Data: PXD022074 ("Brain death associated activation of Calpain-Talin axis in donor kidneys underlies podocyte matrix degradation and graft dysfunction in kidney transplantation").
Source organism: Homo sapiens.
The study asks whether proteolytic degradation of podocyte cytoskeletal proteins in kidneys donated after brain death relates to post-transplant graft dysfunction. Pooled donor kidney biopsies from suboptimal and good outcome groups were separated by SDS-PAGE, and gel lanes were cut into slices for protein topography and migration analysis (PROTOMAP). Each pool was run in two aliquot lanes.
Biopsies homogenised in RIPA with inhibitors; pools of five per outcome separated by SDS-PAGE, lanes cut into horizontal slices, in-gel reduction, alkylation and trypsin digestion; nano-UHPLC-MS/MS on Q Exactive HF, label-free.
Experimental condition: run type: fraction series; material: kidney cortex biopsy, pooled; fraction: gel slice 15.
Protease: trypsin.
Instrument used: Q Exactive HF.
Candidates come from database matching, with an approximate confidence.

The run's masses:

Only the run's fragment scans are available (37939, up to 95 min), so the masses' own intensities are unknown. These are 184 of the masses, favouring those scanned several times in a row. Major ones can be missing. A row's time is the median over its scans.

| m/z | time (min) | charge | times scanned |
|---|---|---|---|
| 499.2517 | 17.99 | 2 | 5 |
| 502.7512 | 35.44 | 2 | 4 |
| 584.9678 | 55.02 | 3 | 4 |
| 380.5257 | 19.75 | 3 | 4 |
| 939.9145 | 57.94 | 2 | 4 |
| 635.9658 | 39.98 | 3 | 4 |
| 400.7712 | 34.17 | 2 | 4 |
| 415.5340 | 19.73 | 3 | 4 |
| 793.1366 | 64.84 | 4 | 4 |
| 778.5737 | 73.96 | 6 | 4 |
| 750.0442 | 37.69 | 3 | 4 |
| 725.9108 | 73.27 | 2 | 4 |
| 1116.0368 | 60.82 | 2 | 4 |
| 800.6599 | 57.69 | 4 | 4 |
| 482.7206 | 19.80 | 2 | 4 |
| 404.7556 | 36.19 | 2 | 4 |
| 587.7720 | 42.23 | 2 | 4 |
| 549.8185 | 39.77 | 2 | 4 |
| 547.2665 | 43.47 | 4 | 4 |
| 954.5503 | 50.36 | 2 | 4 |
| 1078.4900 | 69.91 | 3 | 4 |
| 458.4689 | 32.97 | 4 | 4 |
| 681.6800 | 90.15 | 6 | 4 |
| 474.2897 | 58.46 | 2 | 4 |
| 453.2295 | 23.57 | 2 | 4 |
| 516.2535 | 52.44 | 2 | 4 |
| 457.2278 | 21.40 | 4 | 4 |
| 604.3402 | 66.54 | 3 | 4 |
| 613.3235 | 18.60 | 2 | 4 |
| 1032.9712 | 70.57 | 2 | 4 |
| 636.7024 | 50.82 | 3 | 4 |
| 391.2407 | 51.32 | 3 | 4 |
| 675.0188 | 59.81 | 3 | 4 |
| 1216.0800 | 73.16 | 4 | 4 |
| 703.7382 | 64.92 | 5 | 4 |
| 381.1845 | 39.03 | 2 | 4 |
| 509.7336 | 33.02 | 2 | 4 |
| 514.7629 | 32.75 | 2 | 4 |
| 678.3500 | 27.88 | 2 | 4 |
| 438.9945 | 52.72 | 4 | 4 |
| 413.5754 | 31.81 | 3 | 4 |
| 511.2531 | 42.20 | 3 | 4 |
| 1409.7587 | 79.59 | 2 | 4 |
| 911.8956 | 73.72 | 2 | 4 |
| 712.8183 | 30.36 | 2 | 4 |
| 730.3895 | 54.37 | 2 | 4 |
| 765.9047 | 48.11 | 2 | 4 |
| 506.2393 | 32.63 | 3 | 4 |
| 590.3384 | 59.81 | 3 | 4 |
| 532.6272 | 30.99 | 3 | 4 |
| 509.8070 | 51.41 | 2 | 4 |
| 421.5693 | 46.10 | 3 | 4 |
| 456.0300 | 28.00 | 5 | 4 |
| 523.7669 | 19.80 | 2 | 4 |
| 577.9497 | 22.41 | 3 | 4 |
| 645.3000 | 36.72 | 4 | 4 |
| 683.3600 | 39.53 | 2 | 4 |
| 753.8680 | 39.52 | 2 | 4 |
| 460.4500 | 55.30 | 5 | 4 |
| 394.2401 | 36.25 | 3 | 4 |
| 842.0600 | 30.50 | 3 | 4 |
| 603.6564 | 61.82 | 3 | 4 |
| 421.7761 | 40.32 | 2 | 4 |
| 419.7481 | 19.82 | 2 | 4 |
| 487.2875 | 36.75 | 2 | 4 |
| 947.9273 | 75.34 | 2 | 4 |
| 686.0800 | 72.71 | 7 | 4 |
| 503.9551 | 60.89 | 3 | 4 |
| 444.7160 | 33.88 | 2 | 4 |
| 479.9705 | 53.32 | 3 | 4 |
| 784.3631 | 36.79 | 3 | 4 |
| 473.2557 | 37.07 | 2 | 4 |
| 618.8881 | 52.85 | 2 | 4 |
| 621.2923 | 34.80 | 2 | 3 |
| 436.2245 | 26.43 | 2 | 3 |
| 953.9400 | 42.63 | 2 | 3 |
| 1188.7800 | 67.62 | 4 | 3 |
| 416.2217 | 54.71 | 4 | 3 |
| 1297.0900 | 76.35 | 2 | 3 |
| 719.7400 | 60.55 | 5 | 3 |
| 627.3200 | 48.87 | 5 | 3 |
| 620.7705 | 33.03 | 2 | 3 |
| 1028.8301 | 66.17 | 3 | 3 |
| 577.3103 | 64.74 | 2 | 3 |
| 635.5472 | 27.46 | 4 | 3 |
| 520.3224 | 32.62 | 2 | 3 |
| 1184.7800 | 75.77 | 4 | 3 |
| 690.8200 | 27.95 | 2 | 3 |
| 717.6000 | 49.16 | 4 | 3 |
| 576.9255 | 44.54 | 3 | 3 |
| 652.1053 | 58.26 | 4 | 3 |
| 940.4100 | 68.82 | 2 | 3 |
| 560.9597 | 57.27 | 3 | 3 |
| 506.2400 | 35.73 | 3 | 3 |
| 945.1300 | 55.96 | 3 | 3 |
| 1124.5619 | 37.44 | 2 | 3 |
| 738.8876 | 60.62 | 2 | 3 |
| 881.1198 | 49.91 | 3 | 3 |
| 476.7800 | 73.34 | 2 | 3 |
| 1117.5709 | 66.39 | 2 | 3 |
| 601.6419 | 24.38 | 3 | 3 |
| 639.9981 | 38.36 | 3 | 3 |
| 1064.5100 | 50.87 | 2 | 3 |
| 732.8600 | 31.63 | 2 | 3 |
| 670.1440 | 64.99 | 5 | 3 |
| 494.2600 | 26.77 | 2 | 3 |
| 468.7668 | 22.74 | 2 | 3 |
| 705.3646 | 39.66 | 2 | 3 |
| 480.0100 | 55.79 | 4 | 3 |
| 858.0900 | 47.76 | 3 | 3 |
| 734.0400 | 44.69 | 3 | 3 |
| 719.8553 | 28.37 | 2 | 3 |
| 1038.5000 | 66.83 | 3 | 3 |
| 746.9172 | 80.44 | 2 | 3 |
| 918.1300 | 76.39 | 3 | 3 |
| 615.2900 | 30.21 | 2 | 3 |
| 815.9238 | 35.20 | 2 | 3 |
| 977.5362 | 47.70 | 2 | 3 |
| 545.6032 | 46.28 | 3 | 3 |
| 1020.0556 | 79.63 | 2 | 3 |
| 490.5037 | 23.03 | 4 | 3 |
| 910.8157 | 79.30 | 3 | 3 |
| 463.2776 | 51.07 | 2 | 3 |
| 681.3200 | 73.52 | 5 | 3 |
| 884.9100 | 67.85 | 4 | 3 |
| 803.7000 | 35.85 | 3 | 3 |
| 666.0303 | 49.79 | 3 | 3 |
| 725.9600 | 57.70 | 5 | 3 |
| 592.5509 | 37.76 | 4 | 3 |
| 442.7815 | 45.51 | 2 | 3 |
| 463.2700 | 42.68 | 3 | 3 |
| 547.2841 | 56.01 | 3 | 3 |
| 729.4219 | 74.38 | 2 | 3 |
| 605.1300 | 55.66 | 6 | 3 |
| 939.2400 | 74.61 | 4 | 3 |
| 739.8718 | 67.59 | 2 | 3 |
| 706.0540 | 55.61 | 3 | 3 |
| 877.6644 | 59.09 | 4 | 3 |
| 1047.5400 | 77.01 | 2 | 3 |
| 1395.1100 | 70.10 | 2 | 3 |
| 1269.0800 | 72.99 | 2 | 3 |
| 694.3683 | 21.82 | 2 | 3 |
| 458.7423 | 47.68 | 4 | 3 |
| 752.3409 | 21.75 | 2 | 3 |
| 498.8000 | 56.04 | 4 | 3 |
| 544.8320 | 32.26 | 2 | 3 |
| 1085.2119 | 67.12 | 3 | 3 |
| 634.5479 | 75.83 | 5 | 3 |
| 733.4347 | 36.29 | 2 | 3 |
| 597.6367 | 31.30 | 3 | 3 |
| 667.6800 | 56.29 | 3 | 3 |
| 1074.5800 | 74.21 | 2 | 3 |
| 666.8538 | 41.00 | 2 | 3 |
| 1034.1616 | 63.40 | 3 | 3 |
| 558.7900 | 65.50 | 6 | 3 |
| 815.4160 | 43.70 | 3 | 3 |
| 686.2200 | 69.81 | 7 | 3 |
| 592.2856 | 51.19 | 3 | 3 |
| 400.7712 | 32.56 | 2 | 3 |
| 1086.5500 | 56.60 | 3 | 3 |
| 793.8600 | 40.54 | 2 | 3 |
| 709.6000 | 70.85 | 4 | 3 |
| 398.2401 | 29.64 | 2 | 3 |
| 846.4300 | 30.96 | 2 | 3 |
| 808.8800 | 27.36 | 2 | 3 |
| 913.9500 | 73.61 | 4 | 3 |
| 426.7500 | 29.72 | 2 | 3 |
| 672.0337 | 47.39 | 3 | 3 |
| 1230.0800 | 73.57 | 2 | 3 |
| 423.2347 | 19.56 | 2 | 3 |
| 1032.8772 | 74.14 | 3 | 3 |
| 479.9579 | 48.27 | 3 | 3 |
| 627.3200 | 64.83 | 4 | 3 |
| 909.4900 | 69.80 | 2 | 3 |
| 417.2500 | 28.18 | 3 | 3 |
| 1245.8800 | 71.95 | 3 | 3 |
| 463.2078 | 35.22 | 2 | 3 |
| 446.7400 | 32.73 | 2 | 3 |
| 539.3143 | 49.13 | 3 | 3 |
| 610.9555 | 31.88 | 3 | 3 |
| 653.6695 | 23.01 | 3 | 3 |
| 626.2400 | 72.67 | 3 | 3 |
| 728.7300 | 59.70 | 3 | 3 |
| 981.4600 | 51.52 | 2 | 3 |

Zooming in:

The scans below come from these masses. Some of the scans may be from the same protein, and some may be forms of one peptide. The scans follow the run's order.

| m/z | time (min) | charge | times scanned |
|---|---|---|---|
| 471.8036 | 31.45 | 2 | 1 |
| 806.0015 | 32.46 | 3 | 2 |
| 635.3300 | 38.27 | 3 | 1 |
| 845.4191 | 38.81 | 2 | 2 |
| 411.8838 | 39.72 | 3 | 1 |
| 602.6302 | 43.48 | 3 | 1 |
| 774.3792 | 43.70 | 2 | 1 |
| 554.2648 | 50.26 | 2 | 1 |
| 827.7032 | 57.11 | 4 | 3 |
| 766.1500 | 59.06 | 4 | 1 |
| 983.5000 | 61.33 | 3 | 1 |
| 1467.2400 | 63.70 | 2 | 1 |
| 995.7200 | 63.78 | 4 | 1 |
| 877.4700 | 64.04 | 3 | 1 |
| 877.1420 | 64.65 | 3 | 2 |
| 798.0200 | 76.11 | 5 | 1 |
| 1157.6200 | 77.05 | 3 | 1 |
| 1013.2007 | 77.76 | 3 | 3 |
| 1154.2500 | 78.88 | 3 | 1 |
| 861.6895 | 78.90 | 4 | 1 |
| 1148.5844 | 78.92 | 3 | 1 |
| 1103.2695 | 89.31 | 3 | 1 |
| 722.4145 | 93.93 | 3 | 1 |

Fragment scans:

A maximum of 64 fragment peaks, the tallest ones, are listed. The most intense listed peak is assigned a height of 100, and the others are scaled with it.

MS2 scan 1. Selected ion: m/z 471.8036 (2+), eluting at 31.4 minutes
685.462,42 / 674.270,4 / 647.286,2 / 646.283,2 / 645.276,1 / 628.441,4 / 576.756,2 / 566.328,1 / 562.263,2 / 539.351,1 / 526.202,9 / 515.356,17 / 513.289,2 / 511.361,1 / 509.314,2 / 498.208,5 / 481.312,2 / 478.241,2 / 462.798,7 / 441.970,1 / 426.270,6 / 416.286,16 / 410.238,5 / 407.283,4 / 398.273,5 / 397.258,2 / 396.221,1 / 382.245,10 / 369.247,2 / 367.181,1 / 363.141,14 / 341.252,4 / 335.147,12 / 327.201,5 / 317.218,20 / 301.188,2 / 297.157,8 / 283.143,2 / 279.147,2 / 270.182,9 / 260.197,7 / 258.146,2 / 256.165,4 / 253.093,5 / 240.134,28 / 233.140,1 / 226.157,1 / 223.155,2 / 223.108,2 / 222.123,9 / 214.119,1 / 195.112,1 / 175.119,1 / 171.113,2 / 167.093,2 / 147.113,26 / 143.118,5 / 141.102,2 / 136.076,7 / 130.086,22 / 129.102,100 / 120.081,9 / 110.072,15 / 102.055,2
Assigned peaks: 102.055 a1 | 129.102 y1-H2O | 130.086 y1-NH3 | 143.118 int. GI-CO | 147.113 y1 | 171.113 int. GI | 240.134 b2-H2O | 256.165 int. VVG | 258.146 b2 | 260.197 y2 | 270.182 int. GIV | 297.157 b3-H2O | 317.218 y3 | 369.247 int. GIVV | 407.283 y8++ | 410.238 b4-H2O | 416.286 y4 | 462.798 precursor-H2O++ | 509.314 b5-H2O | 515.356 y5 | 628.441 y6 | 685.462 y7
Interpretation: EKGIVVGIK
Match probability: 0.99

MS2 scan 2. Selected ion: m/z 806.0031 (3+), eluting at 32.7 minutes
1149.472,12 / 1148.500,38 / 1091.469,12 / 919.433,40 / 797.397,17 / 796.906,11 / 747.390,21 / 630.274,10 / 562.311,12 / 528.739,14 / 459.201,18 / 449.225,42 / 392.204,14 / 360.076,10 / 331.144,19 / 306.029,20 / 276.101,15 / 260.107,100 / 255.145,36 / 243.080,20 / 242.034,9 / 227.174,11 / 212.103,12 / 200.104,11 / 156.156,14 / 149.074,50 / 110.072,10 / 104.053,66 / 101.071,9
Assigned peaks: 101.071 Q immonium | 104.053 M immonium | 110.072 H immonium | 200.104 int. QA | 243.080 b2-NH3 | 255.145 y2 | 260.107 b2 | 276.101 int. QM(+15.99) | 331.144 b3 | 392.204 y3 | 449.225 y4 | 459.201 b4 | 562.311 y5 | 630.274 y14-NH3++ | 747.390 y8 | 919.433 y10 | 1091.469 y12 | 1148.500 y13
Interpretation: MQAQMQM(+15.99)QM(+15.99)QGGDGDGGALGHHV
Match probability: 0.40
Close rivals: MQAQM(+15.99)QM(+15.99)QMQGGDGDGGALGHHV (prob. 0.30); MQAQM(+15.99)QMQM(+15.99)QGGDGDGGALGHHV (prob. 0.25)
Localization is not certain.

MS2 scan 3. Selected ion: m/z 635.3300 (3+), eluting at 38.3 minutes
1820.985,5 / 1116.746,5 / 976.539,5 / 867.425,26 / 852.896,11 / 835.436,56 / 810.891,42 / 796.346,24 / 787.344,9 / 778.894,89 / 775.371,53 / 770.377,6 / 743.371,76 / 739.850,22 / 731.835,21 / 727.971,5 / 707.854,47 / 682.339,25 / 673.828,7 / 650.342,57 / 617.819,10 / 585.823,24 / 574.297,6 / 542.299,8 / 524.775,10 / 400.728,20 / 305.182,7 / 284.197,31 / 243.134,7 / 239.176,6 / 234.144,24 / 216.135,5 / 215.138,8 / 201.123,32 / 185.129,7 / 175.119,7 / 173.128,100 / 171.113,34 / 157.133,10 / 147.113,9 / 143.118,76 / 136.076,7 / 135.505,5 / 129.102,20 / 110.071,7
Assigned peaks: 143.118 a2 | 171.113 b2 | 175.119 y1 | 284.197 b3 | 524.775 y9++ | 574.297 y10++ | 585.823 y11-CH4SO++ | 617.819 y11++ | 650.342 y12-CH4SO++ | 673.828 y12-NH3++ | 682.339 y12++ | 707.854 y13-CH4SO++ | 739.850 y13++ | 743.371 y14-CH4SO++ | 775.371 y14++ | 778.894 y15-CH4SO++ | 810.891 y15++ | 835.436 y16-CH4SO++ | 867.425 y16++
Interpretation: GILAADESVGTM(+15.99)GNRLQR
Match probability: 0.99

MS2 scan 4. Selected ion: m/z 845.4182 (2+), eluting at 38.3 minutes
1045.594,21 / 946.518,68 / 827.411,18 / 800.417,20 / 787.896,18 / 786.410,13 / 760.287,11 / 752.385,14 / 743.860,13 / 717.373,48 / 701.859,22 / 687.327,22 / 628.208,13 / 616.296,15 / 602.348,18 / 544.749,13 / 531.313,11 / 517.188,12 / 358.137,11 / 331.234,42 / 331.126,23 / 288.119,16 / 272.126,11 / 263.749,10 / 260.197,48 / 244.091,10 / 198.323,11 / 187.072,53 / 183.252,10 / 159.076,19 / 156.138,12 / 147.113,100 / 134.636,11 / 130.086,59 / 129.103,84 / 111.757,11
Assigned peaks: 129.103 y1-H2O | 130.086 y1-NH3 | 147.113 y1 | 159.076 a2 | 187.072 b2 | 244.091 int. DQ | 260.197 y2 | 288.119 b3 | 331.126 int. TND | 331.234 y3 | 358.137 int. NDQ | 517.188 b5 | 531.313 y5 | 544.749 b10++ | 602.348 y6 | 701.859 y13++ | 717.373 y7 | 743.860 y14-NH3++ | 752.385 y14++ | 787.896 y15++ | 946.518 y9 | 1045.594 y10
Interpretation: DATNDQVTKDAAEAIK
Match probability: 0.99

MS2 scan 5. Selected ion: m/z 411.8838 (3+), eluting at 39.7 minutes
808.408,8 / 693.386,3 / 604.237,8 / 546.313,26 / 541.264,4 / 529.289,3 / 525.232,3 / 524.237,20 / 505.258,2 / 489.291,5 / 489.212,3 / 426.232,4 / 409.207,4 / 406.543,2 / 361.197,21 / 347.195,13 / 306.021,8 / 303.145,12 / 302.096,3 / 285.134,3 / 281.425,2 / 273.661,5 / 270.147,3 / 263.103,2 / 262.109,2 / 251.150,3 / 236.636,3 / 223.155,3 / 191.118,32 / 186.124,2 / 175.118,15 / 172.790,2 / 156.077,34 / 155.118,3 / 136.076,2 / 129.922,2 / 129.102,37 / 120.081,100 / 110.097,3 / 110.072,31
Assigned peaks: 120.081 F immonium | 155.118 b1 | 175.118 y1 | 186.124 int. GK | 236.636 y3-NH3++ | 263.103 int. DF | 270.147 b2 | 273.661 y4++ | 347.195 y5++ | 361.197 y2 | 409.207 b4-NH3 | 426.232 b4 | 489.291 y3 | 524.237 b5-NH3 | 529.289 y4-NH3 | 541.264 b5 | 546.313 y4 | 693.386 y5 | 808.408 y6
Interpretation: (+26.02)-KDGVDFGKWR
Match probability: 0.80

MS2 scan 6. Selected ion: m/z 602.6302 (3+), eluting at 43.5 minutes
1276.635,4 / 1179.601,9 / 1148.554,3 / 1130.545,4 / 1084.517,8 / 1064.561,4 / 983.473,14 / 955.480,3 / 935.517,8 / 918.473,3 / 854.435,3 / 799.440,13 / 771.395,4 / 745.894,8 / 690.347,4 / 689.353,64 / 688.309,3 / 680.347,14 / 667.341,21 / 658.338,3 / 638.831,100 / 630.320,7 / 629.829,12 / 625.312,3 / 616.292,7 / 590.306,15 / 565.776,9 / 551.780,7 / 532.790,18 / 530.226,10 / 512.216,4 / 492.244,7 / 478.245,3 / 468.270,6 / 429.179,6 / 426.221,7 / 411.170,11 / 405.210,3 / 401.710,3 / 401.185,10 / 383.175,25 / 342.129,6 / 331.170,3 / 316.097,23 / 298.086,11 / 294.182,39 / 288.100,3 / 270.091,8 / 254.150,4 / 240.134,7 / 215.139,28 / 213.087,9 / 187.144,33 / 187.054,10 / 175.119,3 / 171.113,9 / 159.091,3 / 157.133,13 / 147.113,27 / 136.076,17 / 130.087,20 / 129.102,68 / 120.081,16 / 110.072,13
Assigned peaks: 120.081 F immonium | 129.102 y1-H2O | 130.087 y1-NH3 | 147.113 y1 | 187.054 a2 | 187.144 int. TI-CO | 213.087 int. PD | 215.139 int. TI | 288.100 a3 | 294.182 y2 | 298.086 b3-H2O | 316.097 b3 | 342.129 int. PDE | 401.185 a4 | 405.210 y3-H2O | 411.170 b4-H2O | 429.179 b4 | 468.270 y7++ | 512.216 b5-H2O | 530.226 b5 | 532.790 y8++ | 590.306 y9++ | 629.829 y10-H2O++ | 630.320 y10-NH3++ | 638.831 y10++ | 680.347 y11-H2O++ | 689.353 y11++ | 745.894 y12++ | 935.517 y7 | 1064.561 y8 | 1179.601 y9 | 1276.635 y10
Interpretation: C(+39.99)ATITPDEKRVEEFK
Match probability: 0.70

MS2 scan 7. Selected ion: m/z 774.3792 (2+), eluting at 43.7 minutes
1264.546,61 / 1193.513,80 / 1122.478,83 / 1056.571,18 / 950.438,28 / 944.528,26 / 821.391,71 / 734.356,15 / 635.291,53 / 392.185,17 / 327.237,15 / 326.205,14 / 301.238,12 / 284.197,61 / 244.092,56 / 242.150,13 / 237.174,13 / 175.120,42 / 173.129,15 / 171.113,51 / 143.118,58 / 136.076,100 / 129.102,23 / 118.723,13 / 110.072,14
Relative to scan 3, this peptide measures about 356.22 Da lighter. The peaks in common include that scan's b2, b3 and y1.
Assigned peaks: 143.118 a2 | 171.113 b2 | 175.120 y1 | 244.092 int. AD(+57.02) | 284.197 b3 | 635.291 y6 | 734.356 y7 | 821.391 y8 | 950.438 y9 | 1122.478 y10 | 1193.513 y11 | 1264.546 y12
Interpretation: GILAAD(+57.02)ESVGTMGNR
Match probability: 0.75

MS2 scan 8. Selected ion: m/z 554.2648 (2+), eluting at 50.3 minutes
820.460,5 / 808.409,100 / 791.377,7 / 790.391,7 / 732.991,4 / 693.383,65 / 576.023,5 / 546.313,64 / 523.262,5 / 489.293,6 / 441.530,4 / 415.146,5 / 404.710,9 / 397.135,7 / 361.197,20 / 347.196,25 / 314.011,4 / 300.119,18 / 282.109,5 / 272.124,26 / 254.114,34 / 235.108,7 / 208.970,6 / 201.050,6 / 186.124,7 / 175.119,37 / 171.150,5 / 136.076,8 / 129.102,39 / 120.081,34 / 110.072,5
Assigned peaks: 120.081 F immonium | 175.119 y1 | 186.124 int. GK | 201.050 b2 | 272.124 a3 | 282.109 b3-H2O | 300.119 b3 | 347.196 y5++ | 361.197 y2 | 397.135 b4-H2O | 404.710 y6++ | 415.146 b4 | 489.293 y3 | 546.313 y4 | 693.383 y5 | 791.377 y6-NH3 | 808.409 y6
Interpretation: (+27.99)-DGVDFGKWR
Match probability: 0.90

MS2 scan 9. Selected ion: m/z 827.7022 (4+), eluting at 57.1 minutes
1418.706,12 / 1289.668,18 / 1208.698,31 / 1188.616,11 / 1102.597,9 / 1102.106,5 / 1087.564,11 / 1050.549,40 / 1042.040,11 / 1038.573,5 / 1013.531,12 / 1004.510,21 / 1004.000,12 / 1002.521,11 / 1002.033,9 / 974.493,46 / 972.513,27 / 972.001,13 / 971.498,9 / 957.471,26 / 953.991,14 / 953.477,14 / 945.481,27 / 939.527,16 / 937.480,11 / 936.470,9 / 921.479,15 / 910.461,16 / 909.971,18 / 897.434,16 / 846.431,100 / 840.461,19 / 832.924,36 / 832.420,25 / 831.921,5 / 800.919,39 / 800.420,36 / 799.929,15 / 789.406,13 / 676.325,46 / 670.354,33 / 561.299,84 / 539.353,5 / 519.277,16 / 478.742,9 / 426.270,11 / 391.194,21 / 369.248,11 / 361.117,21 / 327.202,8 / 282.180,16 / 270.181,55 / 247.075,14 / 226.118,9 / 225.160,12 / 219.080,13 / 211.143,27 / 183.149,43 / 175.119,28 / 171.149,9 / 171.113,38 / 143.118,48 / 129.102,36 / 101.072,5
Assigned peaks: 101.072 Q immonium | 143.118 a2 | 171.113 b2 | 175.119 y1 | 183.149 int. PL-CO | 211.143 int. PL | 226.118 int. GAP | 270.181 b3 | 282.180 int. APL | 369.248 b4 | 391.194 y3 | 426.270 b5 | 478.742 y9-H2O++ | 539.353 b6 | 561.299 y5 | 676.325 y6 | 789.406 y7 | 840.461 b26+++ | 846.431 y8 | 909.971 y17++ | 936.470 y18-H2O++ | 945.481 y18++ | 957.471 y9-NH3 | 974.493 y9 | 1002.033 y19++ | 1013.531 y30+++ | 1042.040 y20-NH3++ | 1050.549 y20++ | 1087.564 y10 | 1102.106 b23-H2O++ | 1102.597 b23-NH3++ | 1188.616 y11 | 1208.698 b13 | 1289.668 y12 | 1418.706 y13
Interpretation: GIVVGIKLDQGGAPLAGTNKETTIQGLDGLSER
Match probability: 0.99

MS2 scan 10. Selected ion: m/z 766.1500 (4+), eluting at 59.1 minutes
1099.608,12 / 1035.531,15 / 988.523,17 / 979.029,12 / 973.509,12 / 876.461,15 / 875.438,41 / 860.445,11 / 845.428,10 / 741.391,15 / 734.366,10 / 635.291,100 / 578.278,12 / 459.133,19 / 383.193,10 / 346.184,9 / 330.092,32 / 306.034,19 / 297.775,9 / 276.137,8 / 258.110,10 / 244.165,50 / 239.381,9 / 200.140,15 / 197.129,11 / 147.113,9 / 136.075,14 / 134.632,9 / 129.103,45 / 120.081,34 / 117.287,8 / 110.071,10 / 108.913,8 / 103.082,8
Assigned peaks: 258.110 int. AAD | 346.184 y3 | 578.278 y5 | 635.291 y6 | 734.366 y7 | 1099.608 b10
Interpretation: KELSEIAQSIVAN(+0.98)GKGILAADESVGTMGNR with an M+2 precursor
Match probability: 0.50
Close rivals: KELSEIAQSIVANGKGILAADESVGTMGNR with an M+3 precursor (prob. 0.10)
A deamidated peptide is hard to tell from a heavier isotope of the unmodified one.

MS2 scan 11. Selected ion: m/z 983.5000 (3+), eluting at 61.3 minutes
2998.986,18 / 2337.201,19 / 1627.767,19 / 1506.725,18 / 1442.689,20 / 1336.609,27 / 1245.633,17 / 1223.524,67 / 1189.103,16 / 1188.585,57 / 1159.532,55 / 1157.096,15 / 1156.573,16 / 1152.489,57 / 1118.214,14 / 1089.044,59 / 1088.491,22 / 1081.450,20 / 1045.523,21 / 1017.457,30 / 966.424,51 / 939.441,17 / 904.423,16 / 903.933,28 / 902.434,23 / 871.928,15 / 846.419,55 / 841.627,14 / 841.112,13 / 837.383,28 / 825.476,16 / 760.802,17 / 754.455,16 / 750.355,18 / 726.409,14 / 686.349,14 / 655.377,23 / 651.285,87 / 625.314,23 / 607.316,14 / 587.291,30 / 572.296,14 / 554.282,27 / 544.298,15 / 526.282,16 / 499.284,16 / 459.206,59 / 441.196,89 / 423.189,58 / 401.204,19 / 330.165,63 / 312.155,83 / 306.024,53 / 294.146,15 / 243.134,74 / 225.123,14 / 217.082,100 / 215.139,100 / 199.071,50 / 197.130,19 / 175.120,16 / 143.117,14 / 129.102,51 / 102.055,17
Assigned peaks: 102.055 a1 | 175.120 y1 | 199.071 int. SE-H2O | 215.139 a2 | 217.082 int. SE | 225.123 b2-H2O | 243.134 b2 | 312.155 b3-H2O | 330.165 b3 | 401.204 int. SEIA | 441.196 b4-H2O | 459.206 b4 | 544.298 a5 | 554.282 b5-H2O | 572.296 b5 | 587.291 y6-CH4SO | 625.314 b6-H2O | 651.285 y6 | 750.355 y7 | 837.383 y8 | 846.419 y17++ | 871.928 y18-CH4SO++ | 902.434 y9-CH4SO | 903.933 y18++ | 939.441 y19++ | 966.424 y9 | 1017.457 y10-CH4SO | 1045.523 y21++ | 1081.450 y10 | 1088.491 y11-CH4SO | 1089.044 y22++ | 1152.489 y11 | 1159.532 y12-CH4SO | 1188.585 y24++ | 1223.524 y12 | 1336.609 y13 | 1506.725 y15 | 2337.201 b24-NH3
Interpretation: ELSEIAQSIVAN(+0.98)GKGILAADESVGTM(+15.99)GNR with an M+1 precursor
Match probability: 0.90

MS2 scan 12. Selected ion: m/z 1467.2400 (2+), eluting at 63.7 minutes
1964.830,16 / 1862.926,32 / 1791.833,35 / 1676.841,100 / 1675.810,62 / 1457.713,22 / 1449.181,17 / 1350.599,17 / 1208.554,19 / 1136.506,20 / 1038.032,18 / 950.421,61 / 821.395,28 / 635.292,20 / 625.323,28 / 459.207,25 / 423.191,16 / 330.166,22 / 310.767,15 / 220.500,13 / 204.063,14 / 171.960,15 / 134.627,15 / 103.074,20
Assigned peaks: 330.166 b3 | 459.207 b4 | 625.323 b6-H2O | 635.292 y6 | 821.395 y8 | 950.421 y9 | 1136.506 y11 | 1457.713 precursor-NH3++ | 1675.810 y17
Interpretation: ELSEIAQSIVAN(+0.98)GKGILAADESVGTMGNR with an M+2 precursor
Match probability: 0.75
Close rivals: ELSEIAQSIVANGKGILAADESVGTMGNR with an M+3 precursor (prob. 0.10)
A deamidated peptide is hard to tell from a heavier isotope of the unmodified one.

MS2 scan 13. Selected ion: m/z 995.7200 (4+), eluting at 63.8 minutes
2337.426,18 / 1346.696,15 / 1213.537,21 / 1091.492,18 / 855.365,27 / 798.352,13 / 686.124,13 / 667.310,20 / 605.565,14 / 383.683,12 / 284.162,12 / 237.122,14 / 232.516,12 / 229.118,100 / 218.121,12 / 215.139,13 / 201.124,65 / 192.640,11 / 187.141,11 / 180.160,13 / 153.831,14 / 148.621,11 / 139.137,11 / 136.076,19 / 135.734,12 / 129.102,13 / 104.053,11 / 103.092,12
Assigned peaks: 104.053 M immonium | 129.102 y1-H2O | 136.076 Y immonium | 201.124 a2 | 215.139 int. IT | 229.118 b2 | 667.310 y5 | 798.352 y6 | 855.365 y7 | 1091.492 y30+++ | 1213.537 y11
Interpretation: VEITYTPSDGTQKVTYLVHNFEEGGGVAMGMYNQDK with an M+1 precursor
Match probability: 0.50
Close rivals: VEITYTPSDGTQKVTYLVHN(+0.98)FEEGGGVAMGMYNQDK (prob. 0.05)
A deamidated peptide is hard to tell from a heavier isotope of the unmodified one.

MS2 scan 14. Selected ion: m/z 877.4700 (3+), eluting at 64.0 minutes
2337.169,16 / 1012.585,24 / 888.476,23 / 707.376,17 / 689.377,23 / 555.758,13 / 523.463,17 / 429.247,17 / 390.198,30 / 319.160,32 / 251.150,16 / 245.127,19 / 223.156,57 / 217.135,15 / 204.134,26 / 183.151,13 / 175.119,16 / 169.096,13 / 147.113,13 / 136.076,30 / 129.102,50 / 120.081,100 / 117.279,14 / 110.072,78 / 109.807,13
Assigned peaks: 120.081 F immonium | 129.102 y1-H2O | 147.113 y1 | 169.096 int. PA | 204.134 y2 | 217.135 a2 | 245.127 b2 | 319.160 y3 | 390.198 y4 | 429.247 b4 | 689.377 y7 | 888.476 y9
Interpretation: FPALTQEQKKELSEIAQSIVAN(+0.98)GK
Match probability: 0.90

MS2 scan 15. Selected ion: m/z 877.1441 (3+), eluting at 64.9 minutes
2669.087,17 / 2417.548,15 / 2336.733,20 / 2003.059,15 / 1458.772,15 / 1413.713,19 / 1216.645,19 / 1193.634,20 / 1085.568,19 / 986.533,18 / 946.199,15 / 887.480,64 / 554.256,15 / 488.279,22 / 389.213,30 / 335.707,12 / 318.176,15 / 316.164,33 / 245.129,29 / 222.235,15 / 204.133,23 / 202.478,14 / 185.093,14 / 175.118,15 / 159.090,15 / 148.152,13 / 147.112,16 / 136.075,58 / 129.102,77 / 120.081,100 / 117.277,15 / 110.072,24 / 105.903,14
Compared with scan 14, this peptide measures about 0.98 Da lighter. Shared peaks include scan 14's b2, y1 and y2. Shifted by that mass: that scan's y3 to 318.176, y4 to 389.213, y9 to 887.480.
Assigned peaks: 120.081 F immonium | 129.102 y1-H2O | 147.112 y1 | 204.133 y2 | 245.129 b2 | 316.164 b3 | 318.176 y3 | 389.213 y4 | 488.279 y5 | 887.480 y9 | 986.533 y18++ | 1216.645 y12 | 1458.772 y14
Interpretation: FPALTQEQKKELSEIAQSIVANGK
Match probability: 0.90

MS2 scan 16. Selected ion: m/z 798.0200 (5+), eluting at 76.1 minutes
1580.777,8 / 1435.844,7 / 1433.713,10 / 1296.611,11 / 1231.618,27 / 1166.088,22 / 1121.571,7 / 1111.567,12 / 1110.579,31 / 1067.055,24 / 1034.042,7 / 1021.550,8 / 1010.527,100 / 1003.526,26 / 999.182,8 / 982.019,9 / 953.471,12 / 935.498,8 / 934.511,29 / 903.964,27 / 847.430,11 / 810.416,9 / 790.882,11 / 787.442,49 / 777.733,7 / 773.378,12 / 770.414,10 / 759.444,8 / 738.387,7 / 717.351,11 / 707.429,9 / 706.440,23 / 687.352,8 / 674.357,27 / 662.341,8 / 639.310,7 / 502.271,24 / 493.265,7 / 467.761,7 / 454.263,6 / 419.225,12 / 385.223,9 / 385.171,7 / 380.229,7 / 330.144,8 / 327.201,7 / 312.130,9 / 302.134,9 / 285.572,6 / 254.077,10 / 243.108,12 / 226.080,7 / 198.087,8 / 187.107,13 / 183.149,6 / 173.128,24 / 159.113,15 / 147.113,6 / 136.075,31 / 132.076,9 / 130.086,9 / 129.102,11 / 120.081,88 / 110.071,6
Assigned peaks: 110.071 H immonium | 120.081 F immonium | 129.102 y1-H2O | 130.086 y1-NH3 | 136.075 Y immonium | 147.113 y1 | 187.107 y2-NH3 | 243.108 int. NQ | 302.134 int. SVD | 327.201 int. IGGV | 385.223 b6-H2O++ | 419.225 y4 | 467.761 b7++ | 502.271 b8-H2O++ | 662.341 y6 | 674.357 b5 | 717.351 y12++ | 759.444 a6 | 770.414 b6-NH3 | 773.378 y7-NH3 | 787.442 b6 | 790.882 y13++ | 810.416 b14-NH3++ | 847.430 y14++ | 903.964 y15++ | 934.511 b7 | 953.471 y8 | 982.019 y17++ | 1003.526 b8-H2O | 1010.527 y18++ | 1021.550 b8 | 1067.055 y19++ | 1110.579 y20++ | 1166.088 y21-NH3++ | 1231.618 y22++ | 1433.713 y12 | 1580.777 y13
Interpretation: QFREILFSVDSSINQSIGGVILFHETLYQKDSQGK with an M+2 precursor
Match probability: 0.90

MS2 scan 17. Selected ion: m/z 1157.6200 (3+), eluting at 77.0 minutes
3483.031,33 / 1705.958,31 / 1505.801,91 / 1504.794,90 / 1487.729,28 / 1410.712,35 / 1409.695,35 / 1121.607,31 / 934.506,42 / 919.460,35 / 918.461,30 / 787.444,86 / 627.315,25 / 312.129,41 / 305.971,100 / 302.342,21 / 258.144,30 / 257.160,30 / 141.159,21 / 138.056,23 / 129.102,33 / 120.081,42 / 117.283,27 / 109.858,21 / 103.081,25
Assigned peaks: 120.081 F immonium | 129.102 y1-H2O | 257.160 y2-H2O | 258.144 y2-NH3 | 787.444 b6 | 918.461 y7 | 919.460 y7 iso1 | 934.506 b7 | 1409.695 b12 | 1504.794 y13 | 1505.801 y13 iso1
Interpretation: QFREILFSVDSSINQSIGGVILFHETLYQK with an M+2 precursor
Match probability: 0.55

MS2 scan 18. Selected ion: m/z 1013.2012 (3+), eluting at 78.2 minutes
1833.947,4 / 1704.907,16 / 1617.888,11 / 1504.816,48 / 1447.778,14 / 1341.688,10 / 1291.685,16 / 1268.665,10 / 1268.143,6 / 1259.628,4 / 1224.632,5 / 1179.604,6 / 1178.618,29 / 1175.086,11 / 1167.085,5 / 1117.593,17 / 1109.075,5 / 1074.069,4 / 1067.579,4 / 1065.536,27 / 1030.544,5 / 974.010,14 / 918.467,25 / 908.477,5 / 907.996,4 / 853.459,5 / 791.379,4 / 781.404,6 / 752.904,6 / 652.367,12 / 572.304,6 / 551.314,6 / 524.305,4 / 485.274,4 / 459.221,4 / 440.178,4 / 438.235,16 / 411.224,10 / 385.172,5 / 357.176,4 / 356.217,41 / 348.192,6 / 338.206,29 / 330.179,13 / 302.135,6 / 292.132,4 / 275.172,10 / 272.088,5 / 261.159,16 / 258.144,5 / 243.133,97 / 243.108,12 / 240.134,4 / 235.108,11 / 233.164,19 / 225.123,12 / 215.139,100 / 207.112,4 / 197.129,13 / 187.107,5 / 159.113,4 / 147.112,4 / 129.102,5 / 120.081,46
Assigned peaks: 120.081 F immonium | 129.102 y1-H2O | 147.112 y1 | 159.113 int. SV-CO | 187.107 int. SV | 207.112 int. FS-CO | 215.139 a2 | 225.123 b2-H2O | 233.164 int. LF-CO | 235.108 int. FS | 243.108 int. NQ | 243.133 b2 | 258.144 y2-NH3 | 261.159 int. LF | 275.172 y2 | 302.135 int. SVD | 330.179 int. LFS-H2O | 338.206 b3-H2O | 348.192 int. LFS | 356.217 b3 | 438.235 y3 | 485.274 b4-H2O | 551.314 y4 | 572.304 b5-H2O | 652.367 y5 | 752.904 y13++ | 781.404 y6 | 907.996 y16-H2O++ | 908.477 y16-NH3++ | 918.467 y7 | 974.010 y17++ | 1030.544 y18++ | 1065.536 y8 | 1074.069 y19++ | 1109.075 y20-NH3++ | 1117.593 y20++ | 1175.086 y21++ | 1178.618 y9 | 1224.632 y22++ | 1259.628 y23-NH3++ | 1268.143 y23++ | 1291.685 y10 | 1341.688 y24++ | 1447.778 y12 | 1504.816 y13 | 1617.888 y14 | 1704.907 y15
Interpretation: EILFSVDSSINQSIGGVILFHETLYQK
Match probability: 0.99

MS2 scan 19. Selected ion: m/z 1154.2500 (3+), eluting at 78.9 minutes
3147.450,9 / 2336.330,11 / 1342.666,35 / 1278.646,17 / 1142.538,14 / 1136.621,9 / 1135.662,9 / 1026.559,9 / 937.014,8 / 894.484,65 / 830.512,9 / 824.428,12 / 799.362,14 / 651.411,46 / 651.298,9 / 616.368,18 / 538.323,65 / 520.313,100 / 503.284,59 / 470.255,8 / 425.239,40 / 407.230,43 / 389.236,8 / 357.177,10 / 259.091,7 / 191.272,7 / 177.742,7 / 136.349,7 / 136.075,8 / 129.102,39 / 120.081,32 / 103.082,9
Assigned peaks: 120.081 F immonium | 129.102 y1-H2O | 799.362 y7 | 824.428 b15++ | 1026.559 b9 | 1142.538 y10 | 1342.666 y12
Interpretation: AKLDNNKELAFFANALEEVSIETIEAGFM(+15.99)TK with an M+1 precursor
Match probability: 0.60

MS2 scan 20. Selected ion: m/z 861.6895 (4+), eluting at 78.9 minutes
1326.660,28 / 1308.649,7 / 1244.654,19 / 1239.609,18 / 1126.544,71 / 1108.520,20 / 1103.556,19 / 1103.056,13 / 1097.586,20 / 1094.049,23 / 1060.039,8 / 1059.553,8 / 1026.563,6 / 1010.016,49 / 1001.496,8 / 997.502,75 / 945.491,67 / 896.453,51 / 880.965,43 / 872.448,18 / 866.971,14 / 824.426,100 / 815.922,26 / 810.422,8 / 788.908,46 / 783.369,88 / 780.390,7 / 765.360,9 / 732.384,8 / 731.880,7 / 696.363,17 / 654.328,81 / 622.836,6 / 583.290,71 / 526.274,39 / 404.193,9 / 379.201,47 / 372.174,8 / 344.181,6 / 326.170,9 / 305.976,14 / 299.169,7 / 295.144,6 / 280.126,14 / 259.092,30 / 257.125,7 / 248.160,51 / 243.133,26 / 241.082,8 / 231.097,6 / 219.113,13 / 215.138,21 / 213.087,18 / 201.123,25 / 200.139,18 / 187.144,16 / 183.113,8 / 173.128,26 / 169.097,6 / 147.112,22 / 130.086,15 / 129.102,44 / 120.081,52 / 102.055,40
Assigned peaks: 102.055 E immonium | 120.081 F immonium | 129.102 y1-H2O | 130.086 y1-NH3 | 147.112 y1 | 173.128 int. SI-CO | 183.113 b2-NH3 | 187.144 int. TI-CO | 200.139 b2 | 201.123 int. SI | 213.087 int. ET-H2O | 215.138 int. TI | 219.113 int. AF | 231.097 int. ET | 241.082 int. EE-H2O | 243.133 int. EL | 248.160 y2 | 257.125 int. ANA | 259.092 int. EE | 295.144 int. FF | 299.169 int. NAL | 326.170 int. IET-H2O | 344.181 int. IET | 372.174 int. LEE | 379.201 y3 | 404.193 int. FANA | 526.274 y4 | 583.290 y5 | 622.836 b11++ | 654.328 y6 | 696.363 b12++ | 731.880 b13++ | 732.384 b13++ iso1 | 765.360 y7-H2O | 780.390 b14-NH3++ | 783.369 y7 | 788.908 b14++ | 815.922 b15-NH3++ | 824.426 b15++ | 872.448 b16-NH3++ | 880.965 b16++ | 896.453 y8 | 945.491 b17++ | 997.502 y9 | 1001.496 b18-NH3++ | 1010.016 b18++ | 1026.563 b9 | 1059.553 b19++ | 1094.049 b20-H2O++ | 1097.586 b10 | 1103.056 b20++ | 1103.556 b20++ iso1 | 1108.520 y10-H2O | 1126.544 y10 | 1244.654 b11 | 1308.649 y12-H2O | 1326.660 y12
Interpretation: AKLDNNKELAFFANALEEVSIETIEAGFMTK
Match probability: 0.99

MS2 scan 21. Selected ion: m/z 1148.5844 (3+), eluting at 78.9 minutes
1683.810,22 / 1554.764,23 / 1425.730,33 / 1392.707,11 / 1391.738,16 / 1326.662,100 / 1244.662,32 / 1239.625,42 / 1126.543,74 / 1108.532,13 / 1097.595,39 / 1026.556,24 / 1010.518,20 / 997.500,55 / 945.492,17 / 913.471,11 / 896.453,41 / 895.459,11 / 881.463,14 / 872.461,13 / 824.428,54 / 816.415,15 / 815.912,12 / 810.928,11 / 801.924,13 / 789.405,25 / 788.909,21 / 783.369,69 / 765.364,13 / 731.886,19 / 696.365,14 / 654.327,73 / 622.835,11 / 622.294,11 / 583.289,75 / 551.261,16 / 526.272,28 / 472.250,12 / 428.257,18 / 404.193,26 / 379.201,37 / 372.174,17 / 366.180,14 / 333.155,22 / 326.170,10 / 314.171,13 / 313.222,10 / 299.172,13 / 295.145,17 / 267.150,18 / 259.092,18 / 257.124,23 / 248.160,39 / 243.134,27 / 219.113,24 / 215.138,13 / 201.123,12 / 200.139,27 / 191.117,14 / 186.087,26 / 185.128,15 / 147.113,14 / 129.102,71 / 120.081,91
The same neutral mass as scan 20, at another charge and at about the same time. The peaks in common include that scan's y4, y5, y6, y7, y8, y9, y10 and y12.
Assigned peaks: 120.081 F immonium | 129.102 y1-H2O | 147.113 y1 | 185.128 int. LA | 186.087 int. AN | 191.117 int. AF-CO | 200.139 b2 | 201.123 int. SI | 215.138 int. TI | 219.113 int. AF | 243.134 int. EL | 248.160 y2 | 257.124 int. ANA | 259.092 int. EE | 267.150 int. FF-CO | 295.145 int. FF | 299.172 int. NAL | 313.222 b3 | 314.171 int. ELA | 333.155 int. FAN | 366.180 int. AFF | 372.174 int. LEE | 379.201 y3 | 404.193 int. FANA | 526.272 y4 | 583.289 y5 | 622.835 b11++ | 654.327 y6 | 696.365 b12++ | 731.886 b13++ | 765.364 y7-H2O | 783.369 y7 | 788.909 b14++ | 789.405 b14++ iso1 | 815.912 b15-NH3++ | 816.415 b15-NH3++ iso1 | 824.428 b15++ | 872.461 b16-NH3++ | 895.459 b8-H2O | 896.453 y8 | 913.471 b8 | 945.492 b17++ | 997.500 y9 | 1026.556 b9 | 1097.595 b10 | 1108.532 y10-H2O | 1126.543 y10 | 1239.625 y11 | 1244.662 b11 | 1326.662 y12 | 1391.738 b12 | 1425.730 y13 | 1554.764 y14 | 1683.810 y15
Interpretation: AKLDNNKELAFFANALEEVSIETIEAGFMTK
Match probability: 0.99

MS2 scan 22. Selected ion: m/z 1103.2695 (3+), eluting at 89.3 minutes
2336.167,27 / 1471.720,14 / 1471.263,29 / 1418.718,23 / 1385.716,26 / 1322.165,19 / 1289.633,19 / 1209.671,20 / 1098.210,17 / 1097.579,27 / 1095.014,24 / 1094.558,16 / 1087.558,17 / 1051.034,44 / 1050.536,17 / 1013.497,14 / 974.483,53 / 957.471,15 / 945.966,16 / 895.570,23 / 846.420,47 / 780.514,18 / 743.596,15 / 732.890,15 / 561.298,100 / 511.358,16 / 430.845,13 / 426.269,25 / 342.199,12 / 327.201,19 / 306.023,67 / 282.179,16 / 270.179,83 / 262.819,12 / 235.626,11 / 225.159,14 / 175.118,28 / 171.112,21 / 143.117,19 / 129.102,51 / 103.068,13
Same neutral mass as scan 9, at another charge, but 32 min later. Shared peaks include scan 9's b5, y1, y5, y8, y9, y10, y13 and y20++.
Assigned peaks: 143.117 a2 | 171.112 b2 | 175.118 y1 | 270.179 b3 | 282.179 int. APL | 426.269 b5 | 561.298 y5 | 780.514 b8 | 846.420 y8 | 895.570 b9 | 957.471 y9-NH3 | 974.483 y9 | 1050.536 y20++ | 1087.558 y10 | 1097.579 precursor-NH3+++ | 1418.718 y13
Interpretation: GIVVGIKLDQGGAPLAGTNKETTIQGLDGLSER
Match probability: 0.90

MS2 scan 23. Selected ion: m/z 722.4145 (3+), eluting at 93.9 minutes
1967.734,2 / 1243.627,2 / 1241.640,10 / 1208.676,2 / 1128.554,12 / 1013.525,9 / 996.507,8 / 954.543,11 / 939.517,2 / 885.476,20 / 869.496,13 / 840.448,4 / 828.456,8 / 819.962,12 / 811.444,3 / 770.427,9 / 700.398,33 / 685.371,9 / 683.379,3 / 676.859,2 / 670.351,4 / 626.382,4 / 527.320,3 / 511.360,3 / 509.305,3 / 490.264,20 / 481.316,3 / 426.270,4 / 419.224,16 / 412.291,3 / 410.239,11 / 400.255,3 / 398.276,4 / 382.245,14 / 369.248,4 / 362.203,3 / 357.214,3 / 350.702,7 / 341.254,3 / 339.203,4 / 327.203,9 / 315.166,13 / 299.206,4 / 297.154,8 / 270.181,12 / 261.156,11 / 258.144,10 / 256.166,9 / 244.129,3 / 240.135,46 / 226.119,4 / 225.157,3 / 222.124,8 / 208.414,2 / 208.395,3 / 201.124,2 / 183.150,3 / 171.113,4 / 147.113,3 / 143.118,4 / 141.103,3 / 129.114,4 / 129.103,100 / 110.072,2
Assigned peaks: 129.103 y1-H2O | 143.118 int. GI-CO | 147.113 y1 | 171.113 int. GI | 226.119 int. GAP | 240.135 b2-H2O | 244.129 y2-NH3 | 256.166 int. VVG | 258.144 b2 | 261.156 y2 | 270.181 int. GIV | 297.154 b3-H2O | 299.206 int. KGI | 315.166 b3 | 339.203 int. GAPL | 350.702 y7++ | 357.214 int. KLD | 362.203 y3 | 369.248 int. GIVV | 398.276 int. KGIV | 410.239 b4-H2O | 412.291 int. GIKL | 419.224 y4 | 490.264 y5 | 509.305 b5-H2O | 527.320 b5 | 626.382 b6 | 676.859 y14-NH3++ | 683.379 y7-NH3 | 685.371 y14++ | 700.398 y7 | 770.427 y16++ | 819.962 y17++ | 828.456 y9 | 869.496 y18++ | 885.476 y10 | 954.543 y20++ | 996.507 y11-NH3 | 1013.525 y11 | 1128.554 y12 | 1241.640 y13
Interpretation: EKGIVVGIKLDQGGAPLAGTNK
Match probability: 0.99

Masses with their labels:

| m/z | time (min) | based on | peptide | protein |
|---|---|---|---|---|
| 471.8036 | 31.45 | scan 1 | EKGIVVGIK | ALDOB |
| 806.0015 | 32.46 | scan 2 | MQAQMQM(+15.99)QM(+15.99)QGGDGDGGALGHHV (site uncertain) | SEPTIN2 |
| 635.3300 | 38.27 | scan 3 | GILAADESVGTM(+15.99)GNRLQR | ALDOB |
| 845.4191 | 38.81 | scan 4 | DATNDQVTKDAAEAIK | IDH1 |
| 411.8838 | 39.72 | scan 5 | (+26.02)-KDGVDFGKWR (uncertain) | ALDOB, if the peptide is right |
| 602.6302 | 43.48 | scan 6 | C(+39.99)ATITPDEKRVEEFK (uncertain) | IDH1, if the peptide is right |
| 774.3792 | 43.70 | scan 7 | GILAAD(+57.02)ESVGTMGNR (uncertain) | ALDOB, if the peptide is right |
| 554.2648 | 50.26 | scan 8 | (+27.99)-DGVDFGKWR | ALDOB |
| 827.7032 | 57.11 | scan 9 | GIVVGIKLDQGGAPLAGTNKETTIQGLDGLSER | ALDOB |
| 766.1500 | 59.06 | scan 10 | KELSEIAQSIVAN(+0.98)GKGILAADESVGTMGNR with an M+2 precursor (only a guess) | ALDOB, if the peptide is right |
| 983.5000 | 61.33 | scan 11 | ELSEIAQSIVAN(+0.98)GKGILAADESVGTM(+15.99)GNR with an M+1 precursor | ALDOB |
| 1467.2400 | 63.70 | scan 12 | ELSEIAQSIVAN(+0.98)GKGILAADESVGTMGNR with an M+2 precursor (uncertain) | ALDOB |
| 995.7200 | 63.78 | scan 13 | VEITYTPSDGTQKVTYLVHNFEEGGGVAMGMYNQDK with an M+1 precursor (uncertain) | IDH1, if the peptide is right |
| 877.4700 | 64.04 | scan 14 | FPALTQEQKKELSEIAQSIVAN(+0.98)GK | ALDOB |
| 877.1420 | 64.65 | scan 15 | FPALTQEQKKELSEIAQSIVANGK | ALDOB |
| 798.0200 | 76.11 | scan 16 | QFREILFSVDSSINQSIGGVILFHETLYQKDSQGK with an M+2 precursor | ALDOB |
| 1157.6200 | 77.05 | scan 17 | QFREILFSVDSSINQSIGGVILFHETLYQK with an M+2 precursor (uncertain) | ALDOB, if the peptide is right |
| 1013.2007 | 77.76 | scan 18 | EILFSVDSSINQSIGGVILFHETLYQK | ALDOB |
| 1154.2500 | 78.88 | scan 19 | AKLDNNKELAFFANALEEVSIETIEAGFM(+15.99)TK with an M+1 precursor (uncertain) | IDH1, if the peptide is right |
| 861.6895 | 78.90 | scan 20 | AKLDNNKELAFFANALEEVSIETIEAGFMTK | IDH1 |
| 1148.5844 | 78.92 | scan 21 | AKLDNNKELAFFANALEEVSIETIEAGFMTK | IDH1 |
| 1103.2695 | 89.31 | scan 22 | GIVVGIKLDQGGAPLAGTNKETTIQGLDGLSER | ALDOB |
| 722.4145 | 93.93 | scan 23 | EKGIVVGIKLDQGGAPLAGTNK | ALDOB |

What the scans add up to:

- Scans 1, 3, 8, 9, 11, 12, 14, 15, 16, 18, 22 and 23: 9 peptides of Fructose-bisphosphate aldolase B (ALDOB, P05062). These scans cover residues 5-46, 58-92, 100-134 and 141-149 of its 364 residues. Scans 5, 7, 10 and 17 may belong here too.
- Scans 4, 20 and 21: 2 peptides of Isocitrate dehydrogenase [NADP] cytoplasmic (IDH1, O75874). These scans cover residues 50-65 and 344-374 of its 414 residues. Scans 6, 13 and 19 may belong here too.